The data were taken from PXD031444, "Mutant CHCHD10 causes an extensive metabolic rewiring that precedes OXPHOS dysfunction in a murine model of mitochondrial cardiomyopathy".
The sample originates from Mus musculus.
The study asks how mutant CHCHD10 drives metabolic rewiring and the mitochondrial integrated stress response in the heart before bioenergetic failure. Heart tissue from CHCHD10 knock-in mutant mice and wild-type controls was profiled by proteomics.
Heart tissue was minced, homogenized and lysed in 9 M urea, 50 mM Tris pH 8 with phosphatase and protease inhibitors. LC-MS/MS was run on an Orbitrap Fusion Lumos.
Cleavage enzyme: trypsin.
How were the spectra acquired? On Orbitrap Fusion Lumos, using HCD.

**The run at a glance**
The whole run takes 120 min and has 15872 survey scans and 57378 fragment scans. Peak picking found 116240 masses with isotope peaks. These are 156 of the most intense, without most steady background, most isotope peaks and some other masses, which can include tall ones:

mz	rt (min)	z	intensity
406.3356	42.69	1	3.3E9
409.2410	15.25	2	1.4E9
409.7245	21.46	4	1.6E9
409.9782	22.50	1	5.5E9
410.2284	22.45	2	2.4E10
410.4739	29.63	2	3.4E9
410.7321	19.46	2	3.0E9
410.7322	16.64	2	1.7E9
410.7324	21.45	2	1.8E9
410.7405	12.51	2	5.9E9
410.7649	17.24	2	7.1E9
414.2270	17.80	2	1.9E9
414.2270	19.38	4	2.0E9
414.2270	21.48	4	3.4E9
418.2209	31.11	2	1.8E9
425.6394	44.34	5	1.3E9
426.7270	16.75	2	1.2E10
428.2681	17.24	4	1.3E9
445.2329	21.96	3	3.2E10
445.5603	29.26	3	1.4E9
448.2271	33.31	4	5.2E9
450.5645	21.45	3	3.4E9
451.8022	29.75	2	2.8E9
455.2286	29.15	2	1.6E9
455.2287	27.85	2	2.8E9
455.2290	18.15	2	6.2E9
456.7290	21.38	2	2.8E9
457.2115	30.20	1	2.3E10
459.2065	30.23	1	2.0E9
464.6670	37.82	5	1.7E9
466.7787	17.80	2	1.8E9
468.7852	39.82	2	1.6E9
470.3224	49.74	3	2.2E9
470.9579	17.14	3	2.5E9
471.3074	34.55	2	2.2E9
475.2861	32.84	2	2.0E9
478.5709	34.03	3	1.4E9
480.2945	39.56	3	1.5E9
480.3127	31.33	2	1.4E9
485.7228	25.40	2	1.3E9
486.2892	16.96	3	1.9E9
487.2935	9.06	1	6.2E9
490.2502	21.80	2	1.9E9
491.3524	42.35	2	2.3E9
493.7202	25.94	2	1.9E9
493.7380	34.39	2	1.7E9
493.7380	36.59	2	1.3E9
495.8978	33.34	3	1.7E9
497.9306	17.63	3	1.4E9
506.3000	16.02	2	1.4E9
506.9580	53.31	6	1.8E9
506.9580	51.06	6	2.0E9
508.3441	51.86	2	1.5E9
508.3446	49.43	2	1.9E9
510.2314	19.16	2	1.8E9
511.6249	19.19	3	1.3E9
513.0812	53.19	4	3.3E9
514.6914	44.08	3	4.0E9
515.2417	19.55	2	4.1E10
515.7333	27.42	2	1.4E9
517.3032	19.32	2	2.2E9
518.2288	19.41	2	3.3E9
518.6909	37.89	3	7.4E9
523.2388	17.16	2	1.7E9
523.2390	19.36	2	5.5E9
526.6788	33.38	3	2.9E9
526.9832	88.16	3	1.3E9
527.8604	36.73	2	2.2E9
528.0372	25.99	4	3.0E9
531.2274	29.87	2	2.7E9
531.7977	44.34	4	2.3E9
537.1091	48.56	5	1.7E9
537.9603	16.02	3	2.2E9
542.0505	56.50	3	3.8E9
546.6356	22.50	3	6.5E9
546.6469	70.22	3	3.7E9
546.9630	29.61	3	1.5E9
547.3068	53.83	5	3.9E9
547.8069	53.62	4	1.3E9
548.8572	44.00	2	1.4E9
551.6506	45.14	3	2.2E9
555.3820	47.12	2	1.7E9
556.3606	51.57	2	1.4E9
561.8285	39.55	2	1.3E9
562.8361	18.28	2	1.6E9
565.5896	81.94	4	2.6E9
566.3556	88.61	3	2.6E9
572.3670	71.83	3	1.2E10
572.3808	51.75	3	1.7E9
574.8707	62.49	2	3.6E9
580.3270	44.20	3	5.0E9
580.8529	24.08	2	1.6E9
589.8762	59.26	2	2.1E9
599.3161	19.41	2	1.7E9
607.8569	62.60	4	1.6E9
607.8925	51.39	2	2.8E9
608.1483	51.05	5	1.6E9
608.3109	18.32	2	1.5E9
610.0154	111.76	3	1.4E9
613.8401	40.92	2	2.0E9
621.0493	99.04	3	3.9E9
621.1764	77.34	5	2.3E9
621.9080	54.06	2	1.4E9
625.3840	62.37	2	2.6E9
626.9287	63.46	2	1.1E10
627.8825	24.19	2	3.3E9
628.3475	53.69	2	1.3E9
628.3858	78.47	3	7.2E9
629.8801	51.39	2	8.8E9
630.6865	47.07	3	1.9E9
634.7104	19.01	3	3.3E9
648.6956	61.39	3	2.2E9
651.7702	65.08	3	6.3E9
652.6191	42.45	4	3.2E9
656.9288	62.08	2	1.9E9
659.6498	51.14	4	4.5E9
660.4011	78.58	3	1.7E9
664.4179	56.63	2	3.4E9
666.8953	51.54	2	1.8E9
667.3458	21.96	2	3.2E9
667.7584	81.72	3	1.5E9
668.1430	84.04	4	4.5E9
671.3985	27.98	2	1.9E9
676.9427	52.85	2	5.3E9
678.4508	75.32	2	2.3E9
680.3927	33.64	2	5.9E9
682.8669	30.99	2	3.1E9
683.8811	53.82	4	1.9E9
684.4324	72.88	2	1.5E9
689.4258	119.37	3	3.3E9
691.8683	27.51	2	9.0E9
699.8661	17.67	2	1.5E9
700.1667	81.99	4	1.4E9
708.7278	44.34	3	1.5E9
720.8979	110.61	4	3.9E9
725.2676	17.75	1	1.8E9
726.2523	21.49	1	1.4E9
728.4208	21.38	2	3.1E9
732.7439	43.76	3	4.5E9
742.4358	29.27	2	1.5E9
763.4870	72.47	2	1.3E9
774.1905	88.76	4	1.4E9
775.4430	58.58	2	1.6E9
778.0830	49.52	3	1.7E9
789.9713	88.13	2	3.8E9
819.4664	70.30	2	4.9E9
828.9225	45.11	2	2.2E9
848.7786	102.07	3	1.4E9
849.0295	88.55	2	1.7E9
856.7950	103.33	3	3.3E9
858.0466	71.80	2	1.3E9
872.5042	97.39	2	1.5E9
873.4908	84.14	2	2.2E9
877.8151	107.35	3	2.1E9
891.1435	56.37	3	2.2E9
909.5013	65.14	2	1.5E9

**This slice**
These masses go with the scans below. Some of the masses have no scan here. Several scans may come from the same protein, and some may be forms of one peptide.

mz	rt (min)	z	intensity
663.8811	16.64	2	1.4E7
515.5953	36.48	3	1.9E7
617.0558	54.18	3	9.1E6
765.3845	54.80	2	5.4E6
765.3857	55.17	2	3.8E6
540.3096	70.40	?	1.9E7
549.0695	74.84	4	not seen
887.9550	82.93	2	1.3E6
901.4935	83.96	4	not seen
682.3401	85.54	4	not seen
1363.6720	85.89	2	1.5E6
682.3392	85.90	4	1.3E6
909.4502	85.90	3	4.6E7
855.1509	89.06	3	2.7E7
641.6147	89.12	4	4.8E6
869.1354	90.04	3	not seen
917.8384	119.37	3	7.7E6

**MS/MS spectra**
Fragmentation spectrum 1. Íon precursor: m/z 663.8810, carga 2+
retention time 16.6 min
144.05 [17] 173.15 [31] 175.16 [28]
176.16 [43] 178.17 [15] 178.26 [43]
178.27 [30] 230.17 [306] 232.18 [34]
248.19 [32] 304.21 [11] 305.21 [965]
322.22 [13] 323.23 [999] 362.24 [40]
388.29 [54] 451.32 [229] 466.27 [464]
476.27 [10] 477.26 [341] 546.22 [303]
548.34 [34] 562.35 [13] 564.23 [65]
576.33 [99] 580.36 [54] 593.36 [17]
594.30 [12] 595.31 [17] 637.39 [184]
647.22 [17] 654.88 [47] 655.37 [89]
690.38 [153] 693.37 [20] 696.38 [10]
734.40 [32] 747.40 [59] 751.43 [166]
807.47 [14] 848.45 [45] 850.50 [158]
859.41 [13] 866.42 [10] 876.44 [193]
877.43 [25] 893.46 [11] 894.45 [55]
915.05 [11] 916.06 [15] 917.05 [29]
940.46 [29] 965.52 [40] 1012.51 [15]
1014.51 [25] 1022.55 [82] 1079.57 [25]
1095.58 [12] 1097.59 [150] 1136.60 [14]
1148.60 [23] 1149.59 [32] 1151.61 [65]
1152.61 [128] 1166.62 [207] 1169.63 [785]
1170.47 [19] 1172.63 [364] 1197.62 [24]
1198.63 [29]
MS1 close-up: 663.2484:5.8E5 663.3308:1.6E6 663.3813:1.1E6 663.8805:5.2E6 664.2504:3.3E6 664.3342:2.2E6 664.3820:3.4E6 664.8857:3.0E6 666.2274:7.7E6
Fragment matches:
y1: 451.32
y2: 580.36
y3: 637.39
y4: 751.43
y5: 850.50
y6: 965.52
b1: 362.24
b2: 477.26
b3: 576.33
b4: 690.38
b5: 747.40
b6: 876.44
y2-H2O: 562.35
y4-NH3: 734.40
b6-NH3: 859.41
a3: 548.34
a6: 848.45
p-H2O^2+: 654.88
p-NH3^2+: 655.37
whole tag: 305.21
Leading candidate: (tmtpro)-GDVNGEK(tmtpro) (99%)
Protein: Glutathione peroxidase 3 (Gpx3, P46412)

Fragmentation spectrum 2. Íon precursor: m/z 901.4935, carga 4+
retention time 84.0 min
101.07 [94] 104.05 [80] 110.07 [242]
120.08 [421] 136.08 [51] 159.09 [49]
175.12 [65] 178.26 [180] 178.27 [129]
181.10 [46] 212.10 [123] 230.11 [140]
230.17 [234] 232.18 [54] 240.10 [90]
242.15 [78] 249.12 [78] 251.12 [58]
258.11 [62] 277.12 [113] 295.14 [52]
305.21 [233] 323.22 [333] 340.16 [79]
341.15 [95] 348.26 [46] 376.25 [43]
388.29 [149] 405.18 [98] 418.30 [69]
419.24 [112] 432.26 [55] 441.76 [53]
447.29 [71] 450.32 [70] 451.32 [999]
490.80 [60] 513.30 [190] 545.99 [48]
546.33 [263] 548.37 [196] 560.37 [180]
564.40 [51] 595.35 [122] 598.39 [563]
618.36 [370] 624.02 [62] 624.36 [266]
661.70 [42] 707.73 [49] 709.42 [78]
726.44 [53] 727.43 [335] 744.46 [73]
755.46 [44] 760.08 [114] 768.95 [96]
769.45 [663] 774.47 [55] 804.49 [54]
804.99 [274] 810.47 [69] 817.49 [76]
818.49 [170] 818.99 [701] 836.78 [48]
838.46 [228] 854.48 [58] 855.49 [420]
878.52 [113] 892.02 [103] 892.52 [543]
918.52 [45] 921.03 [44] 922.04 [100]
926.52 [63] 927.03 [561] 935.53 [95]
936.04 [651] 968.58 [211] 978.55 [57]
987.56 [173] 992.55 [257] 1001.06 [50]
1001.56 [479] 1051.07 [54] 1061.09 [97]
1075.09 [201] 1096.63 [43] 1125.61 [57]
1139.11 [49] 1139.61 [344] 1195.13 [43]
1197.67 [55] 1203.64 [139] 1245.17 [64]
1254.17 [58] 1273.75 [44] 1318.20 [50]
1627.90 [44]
Fragment matches:
y1: 451.32
y2: 598.39
y3: 727.43
y4: 855.49
y5: 968.58
y6: 1096.63
y7: 1197.67
b9^2+: 769.45
b9^3+: 513.30
b10^2+: 818.99
b10^3+: 546.33
b11^2+: 892.52
b11^3+: 595.35
b12^2+: 936.04
b12^3+: 624.36
b13^2+: 1001.56
b14^2+: 1075.09
b15^2+: 1139.61
b15^3+: 760.08
b16^2+: 1203.64
b17^2+: 1254.17
b18^2+: 1318.20
y3-H2O: 709.42
y4-NH3: 838.46
y4-H2O^2+: 419.24
b10-NH3^2+: 810.47
b12-H2O^2+: 927.03
b13-H2O^2+: 992.55
b16-NH3^2+: 1195.13
b17-H2O^2+: 1245.17
int. QT-H2O: 212.10
int. QT: 230.11
int. EQ-H2O: 240.10
int. QI: 242.15
int. FE-CO: 249.12
int. EQ: 258.11
int. FE: 277.12
int. FEQ: 405.18
immonium Q: 101.07
immonium M: 104.05
immonium F: 120.08
whole tag: 305.21
Leading candidate: (tmtpro)-K(tmtpro)RIEGGSSNVFSMFEQTQIQEFK(tmtpro) (99%)
Protein: Myosin regulatory light chain 2, ventricular/cardiac muscle isoform (Myl2, P51667)

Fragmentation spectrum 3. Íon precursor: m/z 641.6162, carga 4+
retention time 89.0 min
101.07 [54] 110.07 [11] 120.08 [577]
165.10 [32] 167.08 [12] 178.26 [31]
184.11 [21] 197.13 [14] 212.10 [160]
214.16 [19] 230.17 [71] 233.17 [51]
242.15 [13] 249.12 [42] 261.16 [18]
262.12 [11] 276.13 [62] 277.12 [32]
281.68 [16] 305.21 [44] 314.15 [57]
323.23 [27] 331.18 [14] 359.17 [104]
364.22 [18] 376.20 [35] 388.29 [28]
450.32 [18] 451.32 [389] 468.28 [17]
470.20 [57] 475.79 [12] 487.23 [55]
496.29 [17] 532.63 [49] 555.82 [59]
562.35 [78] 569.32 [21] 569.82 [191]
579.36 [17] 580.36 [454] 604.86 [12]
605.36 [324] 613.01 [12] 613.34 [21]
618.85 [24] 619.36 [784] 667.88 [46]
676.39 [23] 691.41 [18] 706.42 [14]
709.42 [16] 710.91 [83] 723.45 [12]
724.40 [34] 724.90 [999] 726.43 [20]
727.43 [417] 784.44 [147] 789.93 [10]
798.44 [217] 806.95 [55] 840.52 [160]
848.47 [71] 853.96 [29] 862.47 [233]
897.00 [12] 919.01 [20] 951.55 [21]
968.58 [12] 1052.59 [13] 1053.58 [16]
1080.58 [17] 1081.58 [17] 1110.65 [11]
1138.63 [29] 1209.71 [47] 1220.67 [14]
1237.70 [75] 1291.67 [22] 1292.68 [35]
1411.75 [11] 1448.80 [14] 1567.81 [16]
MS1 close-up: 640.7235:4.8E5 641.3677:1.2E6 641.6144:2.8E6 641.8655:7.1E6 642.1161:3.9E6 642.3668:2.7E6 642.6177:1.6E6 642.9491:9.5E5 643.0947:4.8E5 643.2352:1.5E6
Fragment matches:
y1: 451.32
y2: 580.36
y3: 727.43
y3^2+: 364.22
y4: 840.52
y5: 968.58
b1: 468.28
b3: 723.45
b7^2+: 496.29
b8: 1138.63
b8^2+: 569.82
b9: 1237.70
b9^2+: 619.36
b10^2+: 667.88
b11: 1448.80
b11^2+: 724.90
b12^2+: 798.44
b13^2+: 862.47
b14^2+: 919.01
y2-H2O: 562.35
y2-H2O^2+: 281.68
y3-H2O: 709.42
y5-NH3: 951.55
y5-H2O^2+: 475.79
b3-NH3: 706.42
b9-NH3: 1220.67
b12-NH3^2+: 789.93
b13-NH3^2+: 853.96
a8: 1110.65
a9: 1209.71
int. PN-CO: 184.11
int. VP: 197.13
int. PN: 212.10
int. QL-CO: 214.16
int. LF-CO: 233.17
int. QL: 242.15
int. FE-CO: 249.12
int. LF: 261.16
int. NF: 262.12
int. FQ: 276.13
int. FE: 277.12
int. PNF: 359.17
int. PNFQ: 487.23
immonium Q: 101.07
immonium F: 120.08
whole tag: 305.21
Leading candidate: (tmtpro)-YVRPGGGFVPNFQLFEK(tmtpro) (99%)
Protein: Glutathione peroxidase 3 (Gpx3, P46412)

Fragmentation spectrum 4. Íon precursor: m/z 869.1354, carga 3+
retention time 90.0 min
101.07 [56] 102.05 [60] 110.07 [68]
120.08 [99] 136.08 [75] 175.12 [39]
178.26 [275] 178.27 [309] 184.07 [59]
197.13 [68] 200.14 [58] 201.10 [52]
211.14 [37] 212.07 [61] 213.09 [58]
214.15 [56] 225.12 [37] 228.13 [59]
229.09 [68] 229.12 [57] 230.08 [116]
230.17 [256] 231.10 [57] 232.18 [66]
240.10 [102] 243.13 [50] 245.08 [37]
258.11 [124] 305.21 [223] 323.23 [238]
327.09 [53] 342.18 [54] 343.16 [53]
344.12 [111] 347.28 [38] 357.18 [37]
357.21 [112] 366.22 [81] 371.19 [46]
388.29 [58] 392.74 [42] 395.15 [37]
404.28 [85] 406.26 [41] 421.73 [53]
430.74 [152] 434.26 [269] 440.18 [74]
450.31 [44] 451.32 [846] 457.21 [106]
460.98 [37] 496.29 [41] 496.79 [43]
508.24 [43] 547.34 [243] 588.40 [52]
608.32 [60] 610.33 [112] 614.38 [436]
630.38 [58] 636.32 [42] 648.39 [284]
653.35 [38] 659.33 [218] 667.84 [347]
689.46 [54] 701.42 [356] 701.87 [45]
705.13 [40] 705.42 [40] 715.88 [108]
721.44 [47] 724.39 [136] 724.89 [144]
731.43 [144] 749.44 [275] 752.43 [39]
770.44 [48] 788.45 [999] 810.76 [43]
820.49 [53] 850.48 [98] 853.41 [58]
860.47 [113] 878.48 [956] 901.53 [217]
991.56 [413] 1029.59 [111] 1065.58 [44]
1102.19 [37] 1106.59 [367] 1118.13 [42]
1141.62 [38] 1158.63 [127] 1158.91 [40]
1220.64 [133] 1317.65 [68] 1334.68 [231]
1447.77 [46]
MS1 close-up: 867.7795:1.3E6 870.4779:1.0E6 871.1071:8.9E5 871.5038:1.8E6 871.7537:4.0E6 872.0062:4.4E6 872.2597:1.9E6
Fragment matches:
y1: 451.32
y2: 614.38
y3: 701.42
y4: 788.45
y5: 901.53
y6: 1029.59
y7: 1158.63
b1: 434.26
b2: 547.34
b3: 648.39
b4: 749.44
b5: 878.48
b6: 991.56
b7: 1106.59
b8: 1220.64
b9: 1334.68
b10: 1447.77
y4-H2O: 770.44
y7-NH3: 1141.62
b3-H2O: 630.38
b4-H2O: 731.43
b5-H2O: 860.47
b9-NH3: 1317.65
a1: 406.26
a4: 721.44
a5: 850.48
int. NI-CO: 200.14
int. NN-CO: 201.10
int. TE-H2O: 213.09
int. EI-H2O: 225.12
int. NI: 228.13
int. NN: 229.09
int. ID: 229.12
int. DN: 230.08
int. TE: 231.10
int. EQ-H2O: 240.10
int. EI: 243.13
int. EQ: 258.11
int. NNI: 342.18
int. IDN: 343.16
int. DNN: 344.12
int. NIE: 357.18
int. IEQ: 371.19
int. IDNN: 457.21
immonium Q: 101.07
immonium E: 102.05
immonium Y: 136.08
whole tag: 305.21
Leading candidate: (tmtpro)-ELTTEIDNNIEQISSYK(tmtpro) (99%)
Protein: Keratin, type I cytoskeletal 10 (KRT10, P13645, Homo sapiens) (or a close relative), a common contaminant

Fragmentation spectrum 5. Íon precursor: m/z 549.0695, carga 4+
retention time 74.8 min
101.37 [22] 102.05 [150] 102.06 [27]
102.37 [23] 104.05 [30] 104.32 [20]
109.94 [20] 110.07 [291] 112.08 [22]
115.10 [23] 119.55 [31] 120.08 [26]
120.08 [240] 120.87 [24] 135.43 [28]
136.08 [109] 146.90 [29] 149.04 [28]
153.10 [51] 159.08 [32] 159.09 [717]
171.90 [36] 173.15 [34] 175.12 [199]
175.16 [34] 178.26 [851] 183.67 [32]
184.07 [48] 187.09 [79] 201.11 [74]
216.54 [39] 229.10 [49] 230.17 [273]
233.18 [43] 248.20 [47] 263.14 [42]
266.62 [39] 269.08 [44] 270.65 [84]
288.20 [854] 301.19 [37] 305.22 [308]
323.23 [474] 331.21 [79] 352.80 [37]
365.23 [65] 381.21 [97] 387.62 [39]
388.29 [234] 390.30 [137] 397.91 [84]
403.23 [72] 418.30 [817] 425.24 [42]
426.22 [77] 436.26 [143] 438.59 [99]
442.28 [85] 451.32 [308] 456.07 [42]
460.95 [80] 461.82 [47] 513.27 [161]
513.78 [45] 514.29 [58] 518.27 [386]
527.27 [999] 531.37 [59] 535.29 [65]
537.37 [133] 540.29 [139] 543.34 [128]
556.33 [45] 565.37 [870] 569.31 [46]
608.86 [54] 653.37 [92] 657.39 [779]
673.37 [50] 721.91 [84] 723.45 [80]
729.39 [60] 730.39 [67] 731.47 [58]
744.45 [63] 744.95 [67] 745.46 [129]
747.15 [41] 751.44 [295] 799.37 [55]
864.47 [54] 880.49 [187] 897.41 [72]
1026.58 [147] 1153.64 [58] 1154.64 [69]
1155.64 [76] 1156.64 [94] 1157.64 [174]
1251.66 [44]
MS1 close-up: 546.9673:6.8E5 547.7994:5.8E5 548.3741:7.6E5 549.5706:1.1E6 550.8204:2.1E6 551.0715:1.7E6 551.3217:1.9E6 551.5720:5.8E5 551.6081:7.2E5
Fragment matches:
y1: 175.12
y2: 288.20
y3: 403.23
y4: 540.29
y4^2+: 270.65
y5: 653.37
y6^2+: 543.34
y7^2+: 608.86
y8^2+: 657.39
y8^3+: 438.59
y9^2+: 721.91
b1: 418.30
b2: 565.37
b3: 751.44
b4: 880.49
a1: 390.30
a2: 537.37
a3: 723.45
int. PM-CO: 201.11
int. PM: 229.10
int. PMK(tmtpro)IHD: 1026.58
immonium E: 102.05
immonium M: 104.05
immonium H: 110.07
immonium F: 120.08
immonium W: 159.09
whole tag: 305.22
Leading candidate: (tmtpro)-LFWEPMK(tmtpro)IHDIR (99%)
Protein: Glutathione peroxidase 3 (Gpx3, P46412)

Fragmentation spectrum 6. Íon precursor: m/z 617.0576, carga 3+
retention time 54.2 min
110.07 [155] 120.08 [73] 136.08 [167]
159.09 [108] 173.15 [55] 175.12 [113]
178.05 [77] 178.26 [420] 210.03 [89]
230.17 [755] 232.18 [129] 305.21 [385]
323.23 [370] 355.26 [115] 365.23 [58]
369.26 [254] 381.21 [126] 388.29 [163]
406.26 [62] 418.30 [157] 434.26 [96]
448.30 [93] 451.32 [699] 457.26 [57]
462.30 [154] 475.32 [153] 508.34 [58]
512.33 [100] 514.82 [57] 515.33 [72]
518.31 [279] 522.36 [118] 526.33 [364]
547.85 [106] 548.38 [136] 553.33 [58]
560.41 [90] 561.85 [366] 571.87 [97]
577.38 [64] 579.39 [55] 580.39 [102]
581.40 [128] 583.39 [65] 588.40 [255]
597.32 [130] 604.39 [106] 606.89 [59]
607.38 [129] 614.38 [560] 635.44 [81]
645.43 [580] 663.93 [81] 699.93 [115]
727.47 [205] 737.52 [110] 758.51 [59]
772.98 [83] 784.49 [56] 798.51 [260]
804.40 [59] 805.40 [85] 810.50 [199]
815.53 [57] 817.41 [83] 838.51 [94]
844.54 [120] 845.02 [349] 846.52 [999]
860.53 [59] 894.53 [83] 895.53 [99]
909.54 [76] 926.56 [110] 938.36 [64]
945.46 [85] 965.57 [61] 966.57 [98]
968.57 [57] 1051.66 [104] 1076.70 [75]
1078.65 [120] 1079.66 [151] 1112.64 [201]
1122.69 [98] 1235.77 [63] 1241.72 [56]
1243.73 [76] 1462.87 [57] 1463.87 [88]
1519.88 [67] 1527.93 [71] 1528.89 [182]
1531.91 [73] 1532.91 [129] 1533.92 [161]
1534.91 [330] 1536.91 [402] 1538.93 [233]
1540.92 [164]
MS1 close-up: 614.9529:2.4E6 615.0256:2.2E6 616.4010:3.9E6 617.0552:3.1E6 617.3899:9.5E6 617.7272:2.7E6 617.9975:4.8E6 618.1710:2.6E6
Fragment matches:
y1: 451.32
y2: 614.38
y3: 727.47
y4: 798.51
y5: 926.56
y6: 1112.64
b1: 737.52
b1^2+: 369.26
b2^2+: 462.30
b3: 1051.66
b3^2+: 526.33
b4: 1122.69
b4^2+: 561.85
b5: 1235.77
b6^2+: 699.93
y5-NH3: 909.54
b4-NH3^2+: 553.33
immonium Y: 136.08
immonium W: 159.09
whole tag: 305.21
Leading candidate: (tmtpro)-K(tmtpro)WQAIYK(tmtpro) (99%)
Protein: Calpain small subunit 1 (Capns1, O88456)

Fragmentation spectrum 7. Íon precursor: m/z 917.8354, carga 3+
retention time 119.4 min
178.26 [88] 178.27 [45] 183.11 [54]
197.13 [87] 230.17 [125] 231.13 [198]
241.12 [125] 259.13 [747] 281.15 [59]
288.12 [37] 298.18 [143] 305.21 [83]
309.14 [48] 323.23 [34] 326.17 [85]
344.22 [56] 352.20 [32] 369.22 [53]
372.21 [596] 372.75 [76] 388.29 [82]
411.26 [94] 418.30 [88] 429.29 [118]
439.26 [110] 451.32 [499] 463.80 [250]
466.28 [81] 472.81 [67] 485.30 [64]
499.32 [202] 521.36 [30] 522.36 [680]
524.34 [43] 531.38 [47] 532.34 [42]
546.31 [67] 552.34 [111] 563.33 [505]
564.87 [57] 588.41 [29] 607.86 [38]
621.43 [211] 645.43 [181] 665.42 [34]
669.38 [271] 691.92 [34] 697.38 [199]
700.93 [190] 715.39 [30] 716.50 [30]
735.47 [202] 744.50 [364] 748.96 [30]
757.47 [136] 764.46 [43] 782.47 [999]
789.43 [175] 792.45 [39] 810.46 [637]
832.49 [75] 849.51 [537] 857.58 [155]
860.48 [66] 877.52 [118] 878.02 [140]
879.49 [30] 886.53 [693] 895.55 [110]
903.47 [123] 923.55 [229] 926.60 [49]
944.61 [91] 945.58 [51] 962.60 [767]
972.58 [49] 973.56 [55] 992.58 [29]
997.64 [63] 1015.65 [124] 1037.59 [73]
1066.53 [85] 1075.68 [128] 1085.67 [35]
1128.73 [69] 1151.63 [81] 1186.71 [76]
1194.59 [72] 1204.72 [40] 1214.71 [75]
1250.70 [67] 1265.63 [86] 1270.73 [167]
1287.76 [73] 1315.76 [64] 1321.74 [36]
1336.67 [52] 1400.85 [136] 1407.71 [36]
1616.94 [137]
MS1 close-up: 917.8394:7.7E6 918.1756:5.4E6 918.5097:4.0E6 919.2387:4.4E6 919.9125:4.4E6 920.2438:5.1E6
Fragment matches:
y3: 369.22
y4: 466.28
y5: 563.33
y7: 789.43
y8: 903.47
y9: 1066.53
y10: 1194.59
y11: 1265.63
y12: 1336.67
y13: 1407.71
b1: 418.30
b2: 531.38
b3: 588.41
b4: 645.43
b5: 744.50
b6: 857.58
b7: 944.61
b8: 1015.65
b9: 1128.73
y3-NH3: 352.20
y5-NH3: 546.31
b7-H2O: 926.60
b8-H2O: 997.64
a5: 716.50
whole tag: 305.21
Leading candidate: (tmtpro)-ILGGVISAISEAAAQYNPEPPPPR (90%)
Protein: Calpain small subunit 1 (Capns1, O88456)

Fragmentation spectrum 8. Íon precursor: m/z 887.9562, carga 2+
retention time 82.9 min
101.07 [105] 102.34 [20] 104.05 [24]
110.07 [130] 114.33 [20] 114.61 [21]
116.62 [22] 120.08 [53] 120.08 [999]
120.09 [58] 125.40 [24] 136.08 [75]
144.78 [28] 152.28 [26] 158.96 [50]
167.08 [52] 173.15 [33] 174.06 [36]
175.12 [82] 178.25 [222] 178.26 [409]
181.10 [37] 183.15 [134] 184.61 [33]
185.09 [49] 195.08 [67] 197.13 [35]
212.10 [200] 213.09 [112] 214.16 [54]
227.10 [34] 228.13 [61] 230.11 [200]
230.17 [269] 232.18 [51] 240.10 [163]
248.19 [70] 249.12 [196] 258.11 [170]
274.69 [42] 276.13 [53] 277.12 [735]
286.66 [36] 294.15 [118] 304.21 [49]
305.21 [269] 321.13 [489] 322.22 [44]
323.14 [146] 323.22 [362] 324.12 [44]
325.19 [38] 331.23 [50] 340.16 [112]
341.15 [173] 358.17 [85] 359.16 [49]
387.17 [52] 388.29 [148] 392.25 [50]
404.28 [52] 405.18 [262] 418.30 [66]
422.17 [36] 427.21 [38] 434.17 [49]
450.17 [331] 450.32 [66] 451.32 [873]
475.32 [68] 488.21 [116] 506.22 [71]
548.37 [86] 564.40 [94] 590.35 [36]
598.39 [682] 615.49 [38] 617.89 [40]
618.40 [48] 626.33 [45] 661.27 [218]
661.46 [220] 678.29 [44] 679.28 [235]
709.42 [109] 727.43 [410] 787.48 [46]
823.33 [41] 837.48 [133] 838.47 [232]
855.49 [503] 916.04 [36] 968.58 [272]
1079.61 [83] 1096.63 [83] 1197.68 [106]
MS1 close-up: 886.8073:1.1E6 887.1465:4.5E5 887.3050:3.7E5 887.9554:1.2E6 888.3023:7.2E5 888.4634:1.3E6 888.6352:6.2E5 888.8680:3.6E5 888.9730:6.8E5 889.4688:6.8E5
Relative to scan 2, this peptide measures about 1828.05 Da lighter. Recurring here: that scan's y1, y2, y3, y4, y5, y6 and y7.
Fragment matches:
y1: 451.32
y2: 598.39
y3: 727.43
y4: 855.49
y5: 968.58
y6: 1096.63
y7: 1197.68
b1: 174.06
b2: 321.13
b3: 450.17
b5: 679.28
y3-H2O: 709.42
y4-H2O: 837.48
y4-NH3: 838.47
y6-NH3: 1079.61
b5-H2O: 661.27
a3: 422.17
int. QT-H2O: 212.10
int. QT: 230.11
int. EQ-H2O: 240.10
int. FE-CO: 249.12
int. EQ: 258.11
int. FE: 277.12
int. QTQ-H2O: 340.16
int. EQT-H2O: 341.15
int. QTQ: 358.17
int. EQT: 359.16
int. FEQ-H2O: 387.17
int. FEQ: 405.18
int. FEQT: 506.22
immonium Q: 101.07
immonium M: 104.05
immonium F: 120.08
whole tag: 305.21
Leading candidate: (ac)-MFEQTQIQEFK(tmtpro) (99%)
Protein: Myosin regulatory light chain 2, ventricular/cardiac muscle isoform (Myl2, P51667)

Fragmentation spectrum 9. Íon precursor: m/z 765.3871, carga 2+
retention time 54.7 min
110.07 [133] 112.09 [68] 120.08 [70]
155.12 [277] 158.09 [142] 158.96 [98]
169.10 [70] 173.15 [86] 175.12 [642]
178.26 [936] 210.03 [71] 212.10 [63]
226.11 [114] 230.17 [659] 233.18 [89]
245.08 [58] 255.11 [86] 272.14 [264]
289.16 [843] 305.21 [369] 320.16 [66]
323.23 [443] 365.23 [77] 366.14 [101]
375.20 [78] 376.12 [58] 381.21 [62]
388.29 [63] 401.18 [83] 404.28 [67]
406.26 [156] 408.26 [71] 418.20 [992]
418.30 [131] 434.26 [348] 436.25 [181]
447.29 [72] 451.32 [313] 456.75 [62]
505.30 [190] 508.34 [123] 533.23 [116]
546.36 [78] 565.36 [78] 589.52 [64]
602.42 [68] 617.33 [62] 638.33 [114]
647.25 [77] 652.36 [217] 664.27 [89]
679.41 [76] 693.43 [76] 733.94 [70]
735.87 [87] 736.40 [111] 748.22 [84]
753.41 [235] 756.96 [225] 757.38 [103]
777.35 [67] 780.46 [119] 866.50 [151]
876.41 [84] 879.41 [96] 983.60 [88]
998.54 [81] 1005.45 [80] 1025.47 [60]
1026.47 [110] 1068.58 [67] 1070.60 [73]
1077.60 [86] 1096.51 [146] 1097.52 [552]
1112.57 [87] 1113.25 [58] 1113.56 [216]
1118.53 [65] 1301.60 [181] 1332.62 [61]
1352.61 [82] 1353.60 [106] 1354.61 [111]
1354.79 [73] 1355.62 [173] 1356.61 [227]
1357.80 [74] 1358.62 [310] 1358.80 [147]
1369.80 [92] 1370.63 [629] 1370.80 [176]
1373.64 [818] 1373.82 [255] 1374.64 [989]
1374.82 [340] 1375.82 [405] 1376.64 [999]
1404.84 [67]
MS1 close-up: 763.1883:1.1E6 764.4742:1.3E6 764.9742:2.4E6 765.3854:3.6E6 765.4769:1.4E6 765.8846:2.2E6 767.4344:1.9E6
Fragment matches:
y1: 175.12
y2: 289.16
y3: 418.20
y4: 533.23
y5: 664.27
y6: 777.35
y8: 1025.47
y9: 1096.51
b1: 434.26
b2: 505.30
b3: 652.36
b4: 753.41
b5: 866.50
b7: 1112.57
y1-NH3: 158.09
y2-NH3: 272.14
y3-NH3: 401.18
y5-NH3: 647.25
a1: 406.26
int. AFT: 320.16
int. MDQ(deam): 376.12
immonium R-NH3: 112.09
immonium F: 120.08
whole tag: 305.21
Leading candidate: (tmtpro)-EAFTIMDQ(deam)NR (98%)
Protein: Myosin regulatory light chain 2, ventricular/cardiac muscle isoform (Myl2, P51667) (or a close relative)

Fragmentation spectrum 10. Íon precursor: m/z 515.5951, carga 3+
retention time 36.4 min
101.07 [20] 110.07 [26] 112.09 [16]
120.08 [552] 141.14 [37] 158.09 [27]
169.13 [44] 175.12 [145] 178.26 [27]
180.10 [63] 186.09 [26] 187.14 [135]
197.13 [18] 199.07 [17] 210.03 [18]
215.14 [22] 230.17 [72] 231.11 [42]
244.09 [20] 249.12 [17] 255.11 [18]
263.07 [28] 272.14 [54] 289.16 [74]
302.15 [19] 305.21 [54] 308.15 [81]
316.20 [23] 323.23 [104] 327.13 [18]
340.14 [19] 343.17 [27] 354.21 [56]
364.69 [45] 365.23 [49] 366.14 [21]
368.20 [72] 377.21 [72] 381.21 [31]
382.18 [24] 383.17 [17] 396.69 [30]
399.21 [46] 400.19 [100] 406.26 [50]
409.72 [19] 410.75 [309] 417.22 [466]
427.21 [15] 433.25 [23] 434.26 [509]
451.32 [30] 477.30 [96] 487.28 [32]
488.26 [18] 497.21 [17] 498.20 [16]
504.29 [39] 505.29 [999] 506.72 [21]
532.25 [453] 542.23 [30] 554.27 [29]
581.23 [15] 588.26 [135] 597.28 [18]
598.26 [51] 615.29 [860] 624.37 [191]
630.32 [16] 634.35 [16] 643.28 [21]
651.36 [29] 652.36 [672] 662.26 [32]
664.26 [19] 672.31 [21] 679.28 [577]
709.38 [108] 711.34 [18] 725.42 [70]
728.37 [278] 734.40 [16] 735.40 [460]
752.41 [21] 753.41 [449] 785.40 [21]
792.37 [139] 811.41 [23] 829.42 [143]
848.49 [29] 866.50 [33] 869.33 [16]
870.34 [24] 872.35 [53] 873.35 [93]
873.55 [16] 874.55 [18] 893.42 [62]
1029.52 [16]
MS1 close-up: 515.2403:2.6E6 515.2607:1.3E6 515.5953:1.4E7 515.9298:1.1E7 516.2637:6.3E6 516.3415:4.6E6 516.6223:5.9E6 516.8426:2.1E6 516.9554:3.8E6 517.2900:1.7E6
Compared with scan 9, the neutral mass is about 15.00 Da heavier. Recurring here: scan 9's b1, b2, b3, b4, b5, y1 and y2. Shifted by that mass: scan 9's y5 to 679.28, y6 to 792.37.
Fragment matches:
y1: 175.12
y2: 289.16
y3: 417.22
y4: 532.25
y5: 679.28
y5^2+: 340.14
y6: 792.37
y6^2+: 396.69
y7: 893.42
b1: 434.26
b2: 505.29
b3: 652.36
b4: 753.41
b5: 866.50
y1-NH3: 158.09
y2-NH3: 272.14
y3-H2O: 399.21
y3-NH3: 400.19
y5-CH4SO: 615.29
y5-NH3: 662.26
y5-CH4SO^2+: 308.15
y6-CH4SO: 728.37
y6-CH4SO^2+: 364.69
y7-CH4SO: 829.42
b2-H2O: 487.28
b3-H2O: 634.35
b4-H2O: 735.40
b5-H2O: 848.49
a1: 406.26
a2: 477.30
a3: 624.37
a4: 725.42
int. TI-CO: 187.14
int. TI-H2O: 197.13
int. TI: 215.14
int. FT-H2O: 231.11
int. DQ: 244.09
int. FT: 249.12
int. M(ox)D: 263.07
immonium Q: 101.07
immonium R-NH3: 112.09
immonium F: 120.08
whole tag: 305.21
Leading candidate: (tmtpro)-EAFTIM(ox)DQNR (99%)
Protein: Myosin regulatory light chain 2, ventricular/cardiac muscle isoform (Myl2, P51667) (or a close relative)

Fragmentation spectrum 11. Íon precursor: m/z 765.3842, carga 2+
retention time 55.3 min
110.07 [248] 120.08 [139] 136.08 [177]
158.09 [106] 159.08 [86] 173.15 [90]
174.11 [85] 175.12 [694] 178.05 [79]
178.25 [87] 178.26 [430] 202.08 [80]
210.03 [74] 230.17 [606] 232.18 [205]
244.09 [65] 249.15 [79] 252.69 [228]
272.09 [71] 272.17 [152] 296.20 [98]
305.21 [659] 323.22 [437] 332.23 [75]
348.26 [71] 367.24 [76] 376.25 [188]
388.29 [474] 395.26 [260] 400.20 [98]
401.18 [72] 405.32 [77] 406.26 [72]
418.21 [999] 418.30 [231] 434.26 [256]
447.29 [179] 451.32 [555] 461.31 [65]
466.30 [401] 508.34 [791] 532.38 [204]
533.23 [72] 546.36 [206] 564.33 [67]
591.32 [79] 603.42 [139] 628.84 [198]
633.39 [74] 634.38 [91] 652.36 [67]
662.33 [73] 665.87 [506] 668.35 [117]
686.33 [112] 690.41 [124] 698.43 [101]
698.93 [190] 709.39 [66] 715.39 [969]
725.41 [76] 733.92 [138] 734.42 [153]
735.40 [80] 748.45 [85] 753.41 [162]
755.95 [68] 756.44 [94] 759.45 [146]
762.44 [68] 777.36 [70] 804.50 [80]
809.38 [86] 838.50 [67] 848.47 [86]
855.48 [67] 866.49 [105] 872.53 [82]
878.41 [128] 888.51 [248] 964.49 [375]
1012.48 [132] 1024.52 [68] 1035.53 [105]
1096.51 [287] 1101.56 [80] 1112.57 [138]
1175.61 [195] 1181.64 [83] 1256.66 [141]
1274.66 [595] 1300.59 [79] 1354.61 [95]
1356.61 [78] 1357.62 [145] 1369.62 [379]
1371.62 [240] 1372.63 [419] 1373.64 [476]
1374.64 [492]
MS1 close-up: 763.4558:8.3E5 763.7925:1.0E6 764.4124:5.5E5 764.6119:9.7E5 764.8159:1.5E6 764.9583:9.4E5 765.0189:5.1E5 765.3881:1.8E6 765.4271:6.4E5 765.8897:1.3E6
The same precursor as scan 9. A modification may sit on another residue here, which would move the fragments between the two sites. Recurring here: scan 9's b4, b5, b7, y1, y3, y4, y6 and y9.
Fragment matches:
y1: 175.12
y3: 418.21
y4: 533.23
y6: 777.36
y7: 878.41
y9: 1096.51
b1: 434.26
b3: 652.36
b4: 753.41
b5: 866.49
b7: 1112.57
y1-NH3: 158.09
y3-H2O: 400.20
y3-NH3: 401.18
b4-H2O: 735.40
a1: 406.26
a5: 838.50
immonium F: 120.08
whole tag: 305.21
Leading candidate: (tmtpro)-EAFTIMDQN(deam)R (90%) or (tmtpro)-EAFTIMDQ(deam)NR (10%)
Protein: Myosin regulatory light chain 2, ventricular/cardiac muscle isoform (Myl2, P51667) (or a close relative)

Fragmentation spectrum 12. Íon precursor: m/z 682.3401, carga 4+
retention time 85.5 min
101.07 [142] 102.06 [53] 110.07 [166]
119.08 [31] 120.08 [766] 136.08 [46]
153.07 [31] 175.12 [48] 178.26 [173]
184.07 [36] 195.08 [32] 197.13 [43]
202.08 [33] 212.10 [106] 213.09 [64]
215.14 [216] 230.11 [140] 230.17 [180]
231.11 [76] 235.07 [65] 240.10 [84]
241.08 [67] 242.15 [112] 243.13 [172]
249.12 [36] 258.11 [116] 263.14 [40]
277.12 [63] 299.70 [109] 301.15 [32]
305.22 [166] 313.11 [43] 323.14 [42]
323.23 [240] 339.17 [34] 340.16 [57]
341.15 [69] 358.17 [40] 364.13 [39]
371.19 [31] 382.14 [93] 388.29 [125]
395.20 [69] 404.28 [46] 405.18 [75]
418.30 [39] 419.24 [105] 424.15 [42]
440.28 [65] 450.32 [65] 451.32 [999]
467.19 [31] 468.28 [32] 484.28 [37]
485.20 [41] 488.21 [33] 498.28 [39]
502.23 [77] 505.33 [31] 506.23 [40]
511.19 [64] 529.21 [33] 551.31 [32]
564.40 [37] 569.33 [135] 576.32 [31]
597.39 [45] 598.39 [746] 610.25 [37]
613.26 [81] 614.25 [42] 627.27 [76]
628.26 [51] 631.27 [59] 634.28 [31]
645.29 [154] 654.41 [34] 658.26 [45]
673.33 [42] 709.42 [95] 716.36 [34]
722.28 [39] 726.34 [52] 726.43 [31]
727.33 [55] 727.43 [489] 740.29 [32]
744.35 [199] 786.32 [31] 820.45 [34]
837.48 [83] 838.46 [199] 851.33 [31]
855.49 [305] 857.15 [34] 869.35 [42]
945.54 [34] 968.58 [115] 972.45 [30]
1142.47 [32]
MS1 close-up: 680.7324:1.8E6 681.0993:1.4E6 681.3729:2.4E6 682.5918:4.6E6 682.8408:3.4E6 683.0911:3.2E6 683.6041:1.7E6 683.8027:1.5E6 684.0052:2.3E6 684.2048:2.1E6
Relative to scan 2, the neutral mass is about 876.61 Da lighter. Shared peaks include scan 2's y1, y2, y3, y4 and y5.
Fragment matches:
y1: 451.32
y2: 598.39
y2^2+: 299.70
y3: 727.43
y4: 855.49
y5: 968.58
b2: 243.13
b7: 645.29
b8: 744.35
y3-H2O: 709.42
y4-H2O: 837.48
y4-NH3: 838.46
y4-H2O^2+: 419.24
b4-H2O: 339.17
b7-H2O: 627.27
b7-NH3: 628.26
b8-H2O: 726.34
b8-NH3: 727.33
a2: 215.14
a8: 716.36
int. SN-H2O: 184.07
int. SN: 202.08
int. QT-H2O: 212.10
int. QT: 230.11
int. SM(ox): 235.07
int. EQ-H2O: 240.10
int. QI: 242.15
int. FE-CO: 249.12
int. EQ: 258.11
int. FE: 277.12
int. SNV: 301.15
int. QTQ-H2O: 340.16
int. QTQ: 358.17
int. IQE: 371.19
int. FSM(ox): 382.14
int. FEQ: 405.18
int. M(ox)FE: 424.15
int. FEQT: 506.23
int. SM(ox)FE: 511.19
int. FSM(ox)F: 529.21
immonium Q: 101.07
immonium E: 102.06
immonium F: 120.08
whole tag: 305.22
Leading candidate: IEGGSSNVFSM(ox)FEQTQIQEFK(tmtpro) (90%)
Protein: Myosin regulatory light chain 2, ventricular/cardiac muscle isoform (Myl2, P51667)

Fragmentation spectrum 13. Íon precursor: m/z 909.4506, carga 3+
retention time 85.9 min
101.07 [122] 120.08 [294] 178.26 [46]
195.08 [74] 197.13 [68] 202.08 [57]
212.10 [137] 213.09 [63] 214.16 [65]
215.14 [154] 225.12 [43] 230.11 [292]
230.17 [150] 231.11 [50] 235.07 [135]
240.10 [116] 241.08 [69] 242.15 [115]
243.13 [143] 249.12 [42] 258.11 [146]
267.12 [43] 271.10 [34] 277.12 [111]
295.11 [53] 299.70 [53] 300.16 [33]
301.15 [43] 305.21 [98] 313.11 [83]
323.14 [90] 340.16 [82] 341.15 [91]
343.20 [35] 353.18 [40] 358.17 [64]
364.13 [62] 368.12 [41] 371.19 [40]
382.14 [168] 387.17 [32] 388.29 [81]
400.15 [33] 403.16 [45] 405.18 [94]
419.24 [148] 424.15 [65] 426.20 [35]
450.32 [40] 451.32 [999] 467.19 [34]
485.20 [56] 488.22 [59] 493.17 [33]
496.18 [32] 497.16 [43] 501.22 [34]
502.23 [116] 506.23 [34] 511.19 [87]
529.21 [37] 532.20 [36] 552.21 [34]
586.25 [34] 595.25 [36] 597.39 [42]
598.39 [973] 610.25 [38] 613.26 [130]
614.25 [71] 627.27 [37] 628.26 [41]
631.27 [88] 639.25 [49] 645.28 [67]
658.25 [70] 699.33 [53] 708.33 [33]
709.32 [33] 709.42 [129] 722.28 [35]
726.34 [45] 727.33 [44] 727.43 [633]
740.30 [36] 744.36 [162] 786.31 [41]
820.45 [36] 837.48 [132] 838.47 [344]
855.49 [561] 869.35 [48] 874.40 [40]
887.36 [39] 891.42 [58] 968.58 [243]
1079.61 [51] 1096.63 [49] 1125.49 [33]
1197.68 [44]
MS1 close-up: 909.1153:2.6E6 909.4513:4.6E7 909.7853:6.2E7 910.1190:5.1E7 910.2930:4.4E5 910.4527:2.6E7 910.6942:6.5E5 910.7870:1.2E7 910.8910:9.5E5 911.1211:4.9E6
The same neutral mass as scan 12, at another charge and at about the same time. The peaks in common include that scan's b7, b8, y1, y2, y2^2+, y3, y4 and y5.
Fragment matches:
y1: 451.32
y2: 598.39
y2^2+: 299.70
y3: 727.43
y4: 855.49
y5: 968.58
y6: 1096.63
y7: 1197.68
b2: 243.13
b3: 300.16
b7: 645.28
b8: 744.36
b9: 891.42
b11: 1125.49
y3-H2O: 709.42
y4-H2O: 837.48
y4-NH3: 838.47
y4-H2O^2+: 419.24
y6-NH3: 1079.61
b2-H2O: 225.12
b5-H2O: 426.20
b7-H2O: 627.27
b7-NH3: 628.26
b8-H2O: 726.34
b8-NH3: 727.33
b9-NH3: 874.40
a2: 215.14
int. SN: 202.08
int. QT-H2O: 212.10
int. QI-CO: 214.16
int. QT: 230.11
int. SM(ox): 235.07
int. EQ-H2O: 240.10
int. QI: 242.15
int. FE-CO: 249.12
int. EQ: 258.11
int. M(ox)F-CO: 267.12
int. FE: 277.12
int. M(ox)F: 295.11
int. SNV: 301.15
int. QTQ-H2O: 340.16
int. TQI: 343.20
int. IQE-H2O: 353.18
int. QTQ: 358.17
int. FSM(ox)-H2O: 364.13
int. IQE: 371.19
int. FSM(ox): 382.14
int. FEQ-H2O: 387.17
int. FEQ: 405.18
int. M(ox)FE: 424.15
int. FEQT: 506.23
int. SM(ox)FE: 511.19
int. FSM(ox)F: 529.21
int. M(ox)FEQ: 552.21
immonium Q: 101.07
immonium F: 120.08
whole tag: 305.21
Leading candidate: IEGGSSNVFSM(ox)FEQTQIQEFK(tmtpro) (99%)
Protein: Myosin regulatory light chain 2, ventricular/cardiac muscle isoform (Myl2, P51667)

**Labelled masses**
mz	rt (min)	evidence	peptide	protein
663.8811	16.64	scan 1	(tmtpro)-GDVNGEK(tmtpro)	Gpx3
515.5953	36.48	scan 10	(tmtpro)-EAFTIM(ox)DQNR	Myl2 (or a close relative)
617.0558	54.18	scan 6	(tmtpro)-K(tmtpro)WQAIYK(tmtpro)	Capns1
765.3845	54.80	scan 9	(tmtpro)-EAFTIMDQ(deam)NR	Myl2 (or a close relative)
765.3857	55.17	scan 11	(tmtpro)-EAFTIMDQN(deam)R (site uncertain)	Myl2 (or a close relative)
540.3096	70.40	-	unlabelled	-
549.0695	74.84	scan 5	(tmtpro)-LFWEPMK(tmtpro)IHDIR	Gpx3
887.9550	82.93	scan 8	(ac)-MFEQTQIQEFK(tmtpro)	Myl2
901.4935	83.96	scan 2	(tmtpro)-K(tmtpro)RIEGGSSNVFSMFEQTQIQEFK(tmtpro)	Myl2
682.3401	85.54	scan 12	IEGGSSNVFSM(ox)FEQTQIQEFK(tmtpro)	Myl2
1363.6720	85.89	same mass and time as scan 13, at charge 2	IEGGSSNVFSM(ox)FEQTQIQEFK(tmtpro)	Myl2
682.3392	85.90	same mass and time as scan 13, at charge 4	IEGGSSNVFSM(ox)FEQTQIQEFK(tmtpro)	Myl2
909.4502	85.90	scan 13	IEGGSSNVFSM(ox)FEQTQIQEFK(tmtpro)	Myl2
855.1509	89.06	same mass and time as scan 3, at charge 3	(tmtpro)-YVRPGGGFVPNFQLFEK(tmtpro)	Gpx3
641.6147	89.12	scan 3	(tmtpro)-YVRPGGGFVPNFQLFEK(tmtpro)	Gpx3
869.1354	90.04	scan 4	(tmtpro)-ELTTEIDNNIEQISSYK(tmtpro)	KRT10 of Homo sapiens (or a close relative), a contaminant
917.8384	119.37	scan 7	(tmtpro)-ILGGVISAISEAAAQYNPEPPPPR	Capns1

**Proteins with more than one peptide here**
- Scans 1, 3 and 5: 3 peptides of Glutathione peroxidase 3 (Gpx3, P46412). These scans cover residues 121-144 and 169-180 of its 226 residues.
- Scans 2, 8, 9, 10, 11, 12 and 13: 4 peptides of Myosin regulatory light chain 2, ventricular/cardiac muscle isoform (Myl2, P51667). These scans cover residues 8-40 of its 166 residues. 1 of the peptides could also come from a close relative.
- Scans 6 and 7: 2 peptides of Calpain small subunit 1 (Capns1, O88456). These scans cover residues 61-84 and 173-179 of its 268 residues.